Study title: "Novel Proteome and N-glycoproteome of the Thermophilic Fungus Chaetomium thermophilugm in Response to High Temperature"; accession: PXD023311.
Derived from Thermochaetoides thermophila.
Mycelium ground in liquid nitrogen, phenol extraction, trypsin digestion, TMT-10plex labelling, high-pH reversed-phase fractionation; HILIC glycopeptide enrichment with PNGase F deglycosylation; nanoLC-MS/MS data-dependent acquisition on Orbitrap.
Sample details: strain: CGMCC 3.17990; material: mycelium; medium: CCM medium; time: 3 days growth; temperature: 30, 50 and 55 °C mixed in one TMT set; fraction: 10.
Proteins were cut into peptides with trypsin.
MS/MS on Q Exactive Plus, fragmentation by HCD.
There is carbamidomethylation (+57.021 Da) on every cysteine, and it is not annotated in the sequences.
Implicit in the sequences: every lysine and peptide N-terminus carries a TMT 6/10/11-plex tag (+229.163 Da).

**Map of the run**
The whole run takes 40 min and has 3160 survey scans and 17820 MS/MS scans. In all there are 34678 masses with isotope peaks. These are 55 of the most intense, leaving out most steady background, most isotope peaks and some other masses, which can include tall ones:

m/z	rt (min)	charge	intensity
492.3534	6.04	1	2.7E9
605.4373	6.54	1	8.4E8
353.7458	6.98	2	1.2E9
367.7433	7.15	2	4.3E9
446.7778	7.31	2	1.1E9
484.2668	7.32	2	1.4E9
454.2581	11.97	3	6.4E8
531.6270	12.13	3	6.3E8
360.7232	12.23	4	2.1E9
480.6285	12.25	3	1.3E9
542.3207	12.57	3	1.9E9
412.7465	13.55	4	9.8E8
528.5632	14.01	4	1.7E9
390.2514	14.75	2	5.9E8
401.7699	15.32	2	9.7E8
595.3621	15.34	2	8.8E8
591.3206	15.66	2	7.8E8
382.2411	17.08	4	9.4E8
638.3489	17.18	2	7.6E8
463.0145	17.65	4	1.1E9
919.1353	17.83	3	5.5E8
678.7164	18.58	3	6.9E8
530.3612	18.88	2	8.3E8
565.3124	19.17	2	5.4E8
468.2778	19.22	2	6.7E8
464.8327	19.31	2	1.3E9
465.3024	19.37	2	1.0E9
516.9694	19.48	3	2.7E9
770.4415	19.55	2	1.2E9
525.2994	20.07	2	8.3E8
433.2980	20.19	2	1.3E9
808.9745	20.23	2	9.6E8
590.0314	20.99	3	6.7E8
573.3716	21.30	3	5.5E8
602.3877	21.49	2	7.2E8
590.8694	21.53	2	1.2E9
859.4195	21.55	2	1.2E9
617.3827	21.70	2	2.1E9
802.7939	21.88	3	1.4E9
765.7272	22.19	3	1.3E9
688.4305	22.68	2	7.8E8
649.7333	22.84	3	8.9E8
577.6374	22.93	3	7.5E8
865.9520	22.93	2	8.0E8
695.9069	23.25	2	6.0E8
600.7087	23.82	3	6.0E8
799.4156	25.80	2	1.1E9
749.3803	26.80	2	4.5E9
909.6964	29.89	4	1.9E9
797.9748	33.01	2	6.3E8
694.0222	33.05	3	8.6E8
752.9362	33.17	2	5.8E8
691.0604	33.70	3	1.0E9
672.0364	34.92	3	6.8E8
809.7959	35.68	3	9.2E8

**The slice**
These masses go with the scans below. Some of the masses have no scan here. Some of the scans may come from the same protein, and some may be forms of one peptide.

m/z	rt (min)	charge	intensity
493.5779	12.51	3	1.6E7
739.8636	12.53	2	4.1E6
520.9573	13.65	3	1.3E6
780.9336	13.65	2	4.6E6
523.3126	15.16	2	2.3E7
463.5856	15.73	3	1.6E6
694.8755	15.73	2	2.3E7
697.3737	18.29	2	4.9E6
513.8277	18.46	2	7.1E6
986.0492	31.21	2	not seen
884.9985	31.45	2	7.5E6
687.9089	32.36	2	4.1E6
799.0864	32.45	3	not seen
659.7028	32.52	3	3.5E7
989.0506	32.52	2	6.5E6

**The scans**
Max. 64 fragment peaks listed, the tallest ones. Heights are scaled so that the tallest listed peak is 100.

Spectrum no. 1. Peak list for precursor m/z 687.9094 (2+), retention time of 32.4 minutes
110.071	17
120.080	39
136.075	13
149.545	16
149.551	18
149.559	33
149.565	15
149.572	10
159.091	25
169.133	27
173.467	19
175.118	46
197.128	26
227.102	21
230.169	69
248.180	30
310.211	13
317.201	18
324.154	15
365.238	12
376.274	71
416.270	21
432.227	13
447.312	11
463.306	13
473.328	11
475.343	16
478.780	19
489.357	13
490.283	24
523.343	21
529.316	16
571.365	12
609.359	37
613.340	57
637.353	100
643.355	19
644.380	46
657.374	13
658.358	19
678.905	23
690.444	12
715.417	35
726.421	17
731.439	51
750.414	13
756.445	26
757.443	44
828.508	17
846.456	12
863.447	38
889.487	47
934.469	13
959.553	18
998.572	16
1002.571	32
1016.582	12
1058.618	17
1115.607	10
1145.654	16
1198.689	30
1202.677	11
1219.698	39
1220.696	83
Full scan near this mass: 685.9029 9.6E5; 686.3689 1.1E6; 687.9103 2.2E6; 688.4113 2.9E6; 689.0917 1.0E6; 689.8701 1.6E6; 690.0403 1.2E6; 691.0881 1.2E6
Explained peaks:
- y1, 175.12
- tag ion, 230.17
- b1, 317.20
- b2, 416.27
- b4, 644.38
- precursor-H2O^2+, 678.91
- b5, 715.42
- y7, 731.44
- b6, 828.51
- y9, 959.55
- b8-H2O, 998.57
- b8, 1016.58
- y10, 1058.62
Candidates: {"SVIDALTSIAR": "firm"}
From: Mitochondrial 2-oxoglutarate/malate carrier protein (CTHT_0042630, G0SAK7, Chaetomium thermophilum)

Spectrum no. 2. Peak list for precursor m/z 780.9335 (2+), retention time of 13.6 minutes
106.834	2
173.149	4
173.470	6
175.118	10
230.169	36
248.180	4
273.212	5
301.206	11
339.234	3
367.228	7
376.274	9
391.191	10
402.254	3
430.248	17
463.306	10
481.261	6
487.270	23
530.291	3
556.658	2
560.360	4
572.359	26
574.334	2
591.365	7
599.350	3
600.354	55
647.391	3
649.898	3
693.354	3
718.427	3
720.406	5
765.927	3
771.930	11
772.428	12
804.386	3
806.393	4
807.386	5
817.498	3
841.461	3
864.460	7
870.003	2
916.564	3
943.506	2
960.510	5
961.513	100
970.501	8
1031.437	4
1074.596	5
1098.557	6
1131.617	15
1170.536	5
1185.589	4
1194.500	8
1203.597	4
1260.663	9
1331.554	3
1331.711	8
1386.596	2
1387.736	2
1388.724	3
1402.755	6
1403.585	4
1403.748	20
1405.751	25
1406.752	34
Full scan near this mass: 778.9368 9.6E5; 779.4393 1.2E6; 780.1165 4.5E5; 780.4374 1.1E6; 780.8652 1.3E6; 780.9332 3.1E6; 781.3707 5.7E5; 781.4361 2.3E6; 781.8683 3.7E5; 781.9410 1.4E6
Explained peaks:
- tag ion, 230.17
- a1, 273.21
- b1, 301.21
- y1, 376.27
- a2, 402.25
- b2, 430.25
- y2, 463.31
- y7^2+, 481.26
- b3, 487.27
- a4, 572.36
- y3-NH3, 574.33
- y3, 591.37
- b4, 600.35
- y4, 720.41
- precursor-H2O^2+, 771.93
- precursor-H2O^2+ M+1, 772.43
- b7, 841.46
- y6, 864.46
- y7-H2O, 943.51
- y7, 961.51
- b8, 970.50
- y8, 1074.60
- b9, 1098.56
- y9, 1131.62
- b10, 1185.59
- y10, 1260.66
Candidates: {"AEGLPGSEQSK": "firm"}
From: Mitochondrial distribution and morphology protein 10 (MDM10, G0SFK6, Chaetomium thermophilum)
Probable second peptide in the scan: HYYNTFDTDR (2+, m/z 780.87): y1 175.12, y3 391.19, b2 530.29, b3 693.35, y8 1031.44, b7 1170.54, y9 1194.50

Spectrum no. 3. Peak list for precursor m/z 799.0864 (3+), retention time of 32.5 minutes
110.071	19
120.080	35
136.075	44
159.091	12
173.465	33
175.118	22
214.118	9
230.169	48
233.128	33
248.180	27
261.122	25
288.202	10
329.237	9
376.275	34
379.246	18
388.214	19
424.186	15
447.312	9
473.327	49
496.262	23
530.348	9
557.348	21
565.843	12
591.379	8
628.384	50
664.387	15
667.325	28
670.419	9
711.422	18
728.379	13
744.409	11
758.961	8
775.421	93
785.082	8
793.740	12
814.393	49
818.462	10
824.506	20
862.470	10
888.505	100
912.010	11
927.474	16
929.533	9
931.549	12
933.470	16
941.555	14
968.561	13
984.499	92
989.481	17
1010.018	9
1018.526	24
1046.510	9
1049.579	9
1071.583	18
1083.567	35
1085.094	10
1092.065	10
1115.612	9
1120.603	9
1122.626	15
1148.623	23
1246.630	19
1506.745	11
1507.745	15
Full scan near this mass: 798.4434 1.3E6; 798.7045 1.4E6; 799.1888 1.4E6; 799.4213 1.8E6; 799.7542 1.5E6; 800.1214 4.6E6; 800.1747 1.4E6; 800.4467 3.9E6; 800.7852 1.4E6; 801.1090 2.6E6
Explained peaks:
- immonium H, 110.07
- immonium F, 120.08
- immonium Y, 136.08
- y1, 175.12
- tag ion, 230.17
- internal PY-CO, 233.13
- internal PY, 261.12
- b1, 329.24
- internal PYY, 424.19
- y4, 496.26
- b3, 557.35
- b4, 628.38
- y6, 667.33
- b5-CH4SO, 711.42
- b5, 775.42
- y7, 814.39
- b6-CH4SO, 824.51
- b6, 888.51
- y8, 927.47
- y9, 984.50
- y10, 1083.57
- b8, 1148.62
- y11, 1246.63
- y13, 1506.75
- y13 M+1, 1507.75
Candidates: {"VLDAM[+15.9949]LPYYVGIFGNPHSR at M+1": "firm"}
From: cysteine desulfurase (CTHT_0051230, G0SDB9, Chaetomium thermophilum)

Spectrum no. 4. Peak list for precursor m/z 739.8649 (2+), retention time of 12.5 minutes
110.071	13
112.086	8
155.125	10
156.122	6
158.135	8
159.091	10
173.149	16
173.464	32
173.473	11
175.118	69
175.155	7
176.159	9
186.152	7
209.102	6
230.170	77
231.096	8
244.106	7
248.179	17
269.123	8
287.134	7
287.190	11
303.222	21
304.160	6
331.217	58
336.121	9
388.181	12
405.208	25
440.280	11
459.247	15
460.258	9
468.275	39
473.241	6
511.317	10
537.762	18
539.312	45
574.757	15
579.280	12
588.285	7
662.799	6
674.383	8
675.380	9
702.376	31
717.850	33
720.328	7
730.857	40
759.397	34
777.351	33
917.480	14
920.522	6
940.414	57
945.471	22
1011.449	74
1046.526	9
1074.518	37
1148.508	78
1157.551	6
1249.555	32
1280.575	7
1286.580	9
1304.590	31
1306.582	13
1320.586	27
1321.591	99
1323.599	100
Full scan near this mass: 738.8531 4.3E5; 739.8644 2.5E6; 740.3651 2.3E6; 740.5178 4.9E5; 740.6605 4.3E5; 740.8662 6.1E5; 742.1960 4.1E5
Explained peaks:
- immonium H, 110.07
- immonium R-NH3, 112.09
- immonium W, 159.09
- y1, 175.12
- internal HA, 209.10
- tag ion, 230.17
- internal ET, 231.10
- internal GW, 244.11
- y2-NH3, 287.13
- a1, 303.22
- y2, 304.16
- b1, 331.22
- y3-NH3, 388.18
- y3, 405.21
- a2, 440.28
- b2, 468.28
- b6^2+, 473.24
- a3, 511.32
- b7^2+, 537.76
- b3, 539.31
- y9^2+, 574.76
- b8-H2O^2+, 579.28
- b8^2+, 588.29
- a4, 674.38
- b4, 702.38
- y5, 720.33
- precursor-H2O^2+, 730.86
- b5, 759.40
- y6, 777.35
- a6, 917.48
- y7, 940.41
- b6, 945.47
- y8, 1011.45
- a7, 1046.53
- b7, 1074.52
- y9, 1148.51
- b8-H2O, 1157.55
Candidates: {"THAYGWETER": "firm"}
From: cysteine desulfurase (CTHT_0051230, G0SDB9, Chaetomium thermophilum)

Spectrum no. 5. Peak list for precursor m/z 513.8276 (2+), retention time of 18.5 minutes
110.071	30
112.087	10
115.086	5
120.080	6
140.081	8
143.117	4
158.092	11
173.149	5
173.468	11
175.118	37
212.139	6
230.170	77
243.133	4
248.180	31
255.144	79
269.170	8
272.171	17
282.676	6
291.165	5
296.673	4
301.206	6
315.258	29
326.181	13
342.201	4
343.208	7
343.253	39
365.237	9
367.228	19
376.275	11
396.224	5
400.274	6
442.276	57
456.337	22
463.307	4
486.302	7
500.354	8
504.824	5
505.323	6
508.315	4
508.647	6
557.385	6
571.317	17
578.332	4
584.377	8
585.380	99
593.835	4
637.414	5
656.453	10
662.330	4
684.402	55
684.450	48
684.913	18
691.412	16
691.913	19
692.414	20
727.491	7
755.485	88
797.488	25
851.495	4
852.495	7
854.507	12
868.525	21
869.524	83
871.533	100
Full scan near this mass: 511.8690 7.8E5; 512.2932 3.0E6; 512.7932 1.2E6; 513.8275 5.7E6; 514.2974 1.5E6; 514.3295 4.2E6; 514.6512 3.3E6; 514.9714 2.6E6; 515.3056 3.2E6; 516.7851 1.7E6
Explained peaks:
- immonium R-NH3, 112.09
- y1-NH3, 158.09
- y1, 175.12
- tag ion, 230.17
- internal IE, 243.13
- y2-NH3, 255.14
- y2, 272.17
- a1, 315.26
- y3-NH3, 326.18
- internal IEV, 342.20
- y3, 343.21
- b1, 343.25
- y4, 442.28
- b2, 456.34
- precursor-H2O^2+, 504.82
- a3, 557.39
- y5, 571.32
- b3, 585.38
- a4, 656.45
- y6, 684.40
- b4, 684.45
- a5, 727.49
- b5, 755.49
Candidates: {"IIEVAPR": "firm"}
From: Uncharacterized protein (CTHT_0068880, G0SH65, Chaetomium thermophilum)

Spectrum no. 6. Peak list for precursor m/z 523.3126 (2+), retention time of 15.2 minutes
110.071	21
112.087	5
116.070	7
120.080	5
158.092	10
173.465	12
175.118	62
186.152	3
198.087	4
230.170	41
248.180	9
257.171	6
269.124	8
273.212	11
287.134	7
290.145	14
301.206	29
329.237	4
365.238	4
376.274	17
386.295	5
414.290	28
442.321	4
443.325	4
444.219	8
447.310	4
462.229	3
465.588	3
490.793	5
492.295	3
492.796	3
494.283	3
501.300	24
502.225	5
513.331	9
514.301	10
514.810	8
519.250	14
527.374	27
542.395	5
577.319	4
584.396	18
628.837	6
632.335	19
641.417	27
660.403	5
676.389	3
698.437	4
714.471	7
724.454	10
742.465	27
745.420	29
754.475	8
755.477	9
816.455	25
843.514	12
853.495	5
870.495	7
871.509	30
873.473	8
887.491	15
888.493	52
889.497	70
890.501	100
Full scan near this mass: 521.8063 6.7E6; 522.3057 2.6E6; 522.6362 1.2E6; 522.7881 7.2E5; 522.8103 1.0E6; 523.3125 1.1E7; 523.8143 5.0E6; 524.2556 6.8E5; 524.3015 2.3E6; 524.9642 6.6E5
Explained peaks:
- immonium R-NH3, 112.09
- y1-NH3, 158.09
- y1, 175.12
- tag ion, 230.17
- a1, 273.21
- y2-NH3, 287.13
- b1, 301.21
- a2, 386.30
- b2, 414.29
- y4-H2O, 444.22
- y4, 462.23
- y5-NH3, 502.23
- y5, 519.25
- b3, 527.37
- b4, 584.40
- y6, 632.34
- b5, 641.42
- a6, 714.47
- b6-H2O, 724.45
- b6, 742.47
- y7, 745.42
- a7, 843.51
- b7-H2O, 853.50
- b7, 871.51
Candidates: {"ALLGGTER": "firm"}
From: Eukaryotic translation initiation factor 5-like protein (CTHT_0024540, G0S5E7, Chaetomium thermophilum)

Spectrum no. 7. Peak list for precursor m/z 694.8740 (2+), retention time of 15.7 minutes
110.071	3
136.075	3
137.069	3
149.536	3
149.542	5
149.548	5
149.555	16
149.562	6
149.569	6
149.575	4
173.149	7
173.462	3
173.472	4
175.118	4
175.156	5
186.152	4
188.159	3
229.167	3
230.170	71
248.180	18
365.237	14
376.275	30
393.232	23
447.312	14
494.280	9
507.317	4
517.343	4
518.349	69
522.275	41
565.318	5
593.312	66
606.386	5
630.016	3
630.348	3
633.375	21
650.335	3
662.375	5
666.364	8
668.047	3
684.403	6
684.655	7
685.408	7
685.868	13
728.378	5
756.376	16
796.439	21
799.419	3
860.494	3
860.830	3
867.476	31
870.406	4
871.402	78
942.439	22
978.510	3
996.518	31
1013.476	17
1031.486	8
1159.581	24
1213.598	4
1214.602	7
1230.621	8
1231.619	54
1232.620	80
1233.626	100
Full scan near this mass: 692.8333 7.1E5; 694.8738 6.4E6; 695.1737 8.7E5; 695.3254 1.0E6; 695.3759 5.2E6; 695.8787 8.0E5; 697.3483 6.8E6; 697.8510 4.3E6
Explained peaks:
- immonium Y, 136.08
- tag ion, 230.17
- a1, 365.24
- y1, 376.28
- b1, 393.23
- y2, 447.31
- a2, 494.28
- y3, 518.35
- b2, 522.28
- a3, 565.32
- b3, 593.31
- y4, 633.38
- precursor-H2O^2+, 685.87
- a4, 728.38
- b4, 756.38
- y5, 796.44
- y6, 867.48
- b5, 871.40
- b6, 942.44
- y7-H2O, 978.51
- y7, 996.52
- b7, 1013.48
Candidates: {"YEAYDAAK": "firm"}
From: Fatty acid synthase subunit alpha (CTHT_0037740, G0S866, Chaetomium thermophilum)

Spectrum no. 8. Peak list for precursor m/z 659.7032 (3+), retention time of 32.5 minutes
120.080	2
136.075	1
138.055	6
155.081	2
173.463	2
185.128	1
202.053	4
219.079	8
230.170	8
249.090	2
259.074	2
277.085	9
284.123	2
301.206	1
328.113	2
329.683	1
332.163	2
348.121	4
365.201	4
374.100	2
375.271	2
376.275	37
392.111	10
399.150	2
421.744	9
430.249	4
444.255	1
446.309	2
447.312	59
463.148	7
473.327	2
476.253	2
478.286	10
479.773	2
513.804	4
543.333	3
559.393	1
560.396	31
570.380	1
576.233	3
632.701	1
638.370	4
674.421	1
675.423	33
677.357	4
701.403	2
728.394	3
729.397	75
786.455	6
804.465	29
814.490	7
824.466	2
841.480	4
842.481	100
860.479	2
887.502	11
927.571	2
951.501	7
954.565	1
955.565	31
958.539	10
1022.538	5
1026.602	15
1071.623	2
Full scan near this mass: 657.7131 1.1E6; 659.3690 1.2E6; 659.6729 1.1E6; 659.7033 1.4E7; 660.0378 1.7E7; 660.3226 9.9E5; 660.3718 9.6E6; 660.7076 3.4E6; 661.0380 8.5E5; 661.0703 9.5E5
Explained peaks:
- internal AL, 185.13
- internal AM[+15.9949], 219.08
- tag ion, 230.17
- internal M[+15.9949]E-CO, 249.09
- internal M[+15.9949]E-H2O, 259.07
- internal M[+15.9949]E, 277.09
- b1, 301.21
- internal LAM[+15.9949], 332.16
- internal AM[+15.9949]E, 348.12
- internal M[+15.9949]ED-H2O, 374.10
- y1, 376.28
- internal M[+15.9949]ED, 392.11
- b2, 430.25
- y6-CH4SO^2+, 444.26
- y2, 447.31
- internal AM[+15.9949]ED, 463.15
- y6^2+, 476.25
- b3, 543.33
- y3, 560.40
- precursor-CH4SO^3+, 638.37
- y4, 675.42
- a5, 701.40
- b5, 729.40
- y5-H2O, 786.46
- y5, 804.47
- a6, 814.49
- b6-H2O, 824.47
- b6, 842.48
- y6-CH4SO, 887.50
- a7, 927.57
- y6, 951.50
- b7, 955.57
- y7-CH4SO, 958.54
- y7, 1022.54
- b8, 1026.60
- y8-CH4SO, 1071.62
Candidates: {"AELDALLAM[+15.9949]EDLAK": "firm"}
From: Small COPII coat GTPase SAR1 (CTHT_0024190, G0S5B2, Chaetomium thermophilum)

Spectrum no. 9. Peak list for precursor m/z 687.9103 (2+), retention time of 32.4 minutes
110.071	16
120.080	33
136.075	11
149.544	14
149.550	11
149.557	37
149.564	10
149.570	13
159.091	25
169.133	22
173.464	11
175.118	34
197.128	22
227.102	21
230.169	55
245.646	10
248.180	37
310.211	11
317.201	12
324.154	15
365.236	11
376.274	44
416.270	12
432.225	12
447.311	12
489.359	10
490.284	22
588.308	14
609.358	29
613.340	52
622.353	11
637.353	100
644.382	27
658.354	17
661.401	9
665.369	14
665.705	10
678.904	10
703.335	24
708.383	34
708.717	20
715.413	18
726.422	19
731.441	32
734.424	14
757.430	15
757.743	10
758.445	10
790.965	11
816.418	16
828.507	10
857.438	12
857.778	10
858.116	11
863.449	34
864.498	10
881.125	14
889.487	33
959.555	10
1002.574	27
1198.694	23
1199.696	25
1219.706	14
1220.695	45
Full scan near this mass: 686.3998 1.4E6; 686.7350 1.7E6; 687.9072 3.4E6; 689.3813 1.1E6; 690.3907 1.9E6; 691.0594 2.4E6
The same precursor as scan 1 and at about the same time. Recurring here: that scan's b1, b2, b4, b5, b6, y1, y7 and y9.
Explained peaks:
- y1, 175.12
- tag ion, 230.17
- b1, 317.20
- b2, 416.27
- b4, 644.38
- precursor-H2O^2+, 678.90
- b5, 715.41
- y7, 731.44
- b6, 828.51
- y9, 959.56
Candidates: {"SVIDALTSIAR": "good"}
From: Mitochondrial 2-oxoglutarate/malate carrier protein (CTHT_0042630, G0SAK7, Chaetomium thermophilum)

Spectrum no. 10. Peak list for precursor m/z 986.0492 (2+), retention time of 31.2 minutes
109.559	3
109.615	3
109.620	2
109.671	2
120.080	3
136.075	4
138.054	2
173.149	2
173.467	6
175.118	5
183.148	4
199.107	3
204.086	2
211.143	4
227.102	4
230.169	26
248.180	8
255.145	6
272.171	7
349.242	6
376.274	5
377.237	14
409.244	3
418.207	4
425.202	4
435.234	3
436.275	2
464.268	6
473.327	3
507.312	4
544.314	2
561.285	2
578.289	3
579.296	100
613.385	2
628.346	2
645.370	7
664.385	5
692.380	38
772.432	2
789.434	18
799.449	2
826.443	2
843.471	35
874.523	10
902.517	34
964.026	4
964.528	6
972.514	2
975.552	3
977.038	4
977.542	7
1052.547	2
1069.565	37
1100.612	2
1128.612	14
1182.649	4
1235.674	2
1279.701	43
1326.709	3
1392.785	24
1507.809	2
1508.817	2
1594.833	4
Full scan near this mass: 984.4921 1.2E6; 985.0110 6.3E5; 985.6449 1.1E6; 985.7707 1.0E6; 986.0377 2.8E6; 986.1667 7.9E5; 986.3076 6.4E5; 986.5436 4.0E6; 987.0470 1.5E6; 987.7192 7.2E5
Explained peaks:
- immonium F, 120.08
- immonium Y, 136.08
- y1, 175.12
- internal LP-CO, 183.15
- internal PT, 199.11
- internal LP, 211.14
- internal PE, 227.10
- tag ion, 230.17
- y2-NH3, 255.15
- y2, 272.17
- a1, 349.24
- b1, 377.24
- internal PTPI, 409.24
- y3-NH3, 418.21
- internal PEPT, 425.20
- y3, 435.23
- a2, 436.28
- b2, 464.27
- b3-H2O, 561.29
- b3, 579.30
- y5-NH3, 628.35
- y5, 645.37
- a4, 664.39
- b4, 692.38
- b5, 789.43
- y7-NH3, 826.44
- y7, 843.47
- a6, 874.52
- b6, 902.52
- y8, 972.51
- precursor-H2O^2+, 977.04
- precursor-H2O^2+ M+1, 977.54
- y9-NH3, 1052.55
- y9, 1069.57
- a8, 1100.61
- b8, 1128.61
- y10, 1182.65
- y11, 1279.70
- b10, 1326.71
- y12, 1392.79
- y13, 1507.81
- y13 M+1, 1508.82
- y14, 1594.83
Candidates: {"FSDLPIPEPTPIYPR": "good"}
From: Flavin-containing monooxygenase-like protein (CTHT_0062130, G0SE21, Chaetomium thermophilum)

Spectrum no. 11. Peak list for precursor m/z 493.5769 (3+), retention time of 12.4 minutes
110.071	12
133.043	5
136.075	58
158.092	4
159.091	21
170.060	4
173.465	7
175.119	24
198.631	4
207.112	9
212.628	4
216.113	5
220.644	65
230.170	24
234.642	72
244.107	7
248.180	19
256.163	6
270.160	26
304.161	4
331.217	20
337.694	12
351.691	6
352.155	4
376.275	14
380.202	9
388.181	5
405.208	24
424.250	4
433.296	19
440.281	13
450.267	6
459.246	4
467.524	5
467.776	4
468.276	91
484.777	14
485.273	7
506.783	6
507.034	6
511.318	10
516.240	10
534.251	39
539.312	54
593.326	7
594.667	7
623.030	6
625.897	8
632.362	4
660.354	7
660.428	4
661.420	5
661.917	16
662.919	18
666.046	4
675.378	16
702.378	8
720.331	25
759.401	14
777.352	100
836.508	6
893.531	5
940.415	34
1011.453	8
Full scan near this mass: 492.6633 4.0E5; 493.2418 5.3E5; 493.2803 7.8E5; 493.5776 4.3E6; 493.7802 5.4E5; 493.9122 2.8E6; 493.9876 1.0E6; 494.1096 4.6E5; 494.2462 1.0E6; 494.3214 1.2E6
Same neutral mass as scan 4, in a different charge state and at about the same time. Shared peaks include that scan's b5, y1, y2, y3, y5, y6, y7 and y8.
Explained peaks:
- immonium H, 110.07
- immonium Y, 136.08
- y1-NH3, 158.09
- immonium W, 159.09
- y1, 175.12
- internal GW-CO, 216.11
- tag ion, 230.17
- b2^2+, 234.64
- internal GW, 244.11
- b3^2+, 270.16
- y2, 304.16
- b1, 331.22
- b4^2+, 351.69
- y5-NH3^2+, 352.16
- b5^2+, 380.20
- y3-NH3, 388.18
- y3, 405.21
- a2, 440.28
- b2-H2O, 450.27
- b2, 468.28
- a3, 511.32
- y4-H2O, 516.24
- y4, 534.25
- b3, 539.31
- b4, 702.38
- y5, 720.33
- b5, 759.40
- y6, 777.35
- y7, 940.42
- y8, 1011.45
Candidates: {"THAYGWETER": "firm"}
From: cysteine desulfurase (CTHT_0051230, G0SDB9, Chaetomium thermophilum)

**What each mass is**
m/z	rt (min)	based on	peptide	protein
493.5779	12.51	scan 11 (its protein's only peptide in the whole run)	THAYGWETER	cysteine desulfurase (G0SDB9) (rests on one peptide)
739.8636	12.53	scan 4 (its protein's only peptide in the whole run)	THAYGWETER	cysteine desulfurase (G0SDB9) (rests on one peptide)
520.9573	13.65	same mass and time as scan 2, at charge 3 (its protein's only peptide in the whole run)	AEGLPGSEQSK	MDM10 (rests on one peptide)
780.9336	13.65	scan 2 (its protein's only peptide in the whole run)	AEGLPGSEQSK	MDM10 (rests on one peptide)
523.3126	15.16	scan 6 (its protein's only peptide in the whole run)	ALLGGTER	Eukaryotic translation initiation factor 5-like protein (G0S5E7) (rests on one peptide)
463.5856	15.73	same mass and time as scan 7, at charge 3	YEAYDAAK	Fatty acid synthase subunit alpha (G0S866)
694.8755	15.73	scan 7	YEAYDAAK	Fatty acid synthase subunit alpha (G0S866)
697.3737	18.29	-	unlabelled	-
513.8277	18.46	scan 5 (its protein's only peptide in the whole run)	IIEVAPR	Uncharacterized protein (G0SH65) (rests on one peptide)
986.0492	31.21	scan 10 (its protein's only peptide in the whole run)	FSDLPIPEPTPIYPR	Flavin-containing monooxygenase-like protein (G0SE21) (rests on one peptide)
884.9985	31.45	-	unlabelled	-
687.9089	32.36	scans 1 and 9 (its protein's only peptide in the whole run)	SVIDALTSIAR	Mitochondrial 2-oxoglutarate/malate carrier protein (G0SAK7) (rests on one peptide)
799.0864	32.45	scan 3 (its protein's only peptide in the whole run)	VLDAM[+15.9949]LPYYVGIFGNPHSR at M+1	cysteine desulfurase (G0SDB9) (rests on one peptide)
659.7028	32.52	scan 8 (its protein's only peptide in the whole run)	AELDALLAM[+15.9949]EDLAK	Small COPII coat GTPase SAR1 (G0S5B2) (rests on one peptide)
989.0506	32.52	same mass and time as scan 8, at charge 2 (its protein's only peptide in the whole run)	AELDALLAM[+15.9949]EDLAK	Small COPII coat GTPase SAR1 (G0S5B2) (rests on one peptide)

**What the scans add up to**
- Scans 3, 4 and 11: 2 peptides of cysteine desulfurase (CTHT_0051230, G0SDB9, Chaetomium thermophilum). These scans cover residues 138-166 of its 523 residues.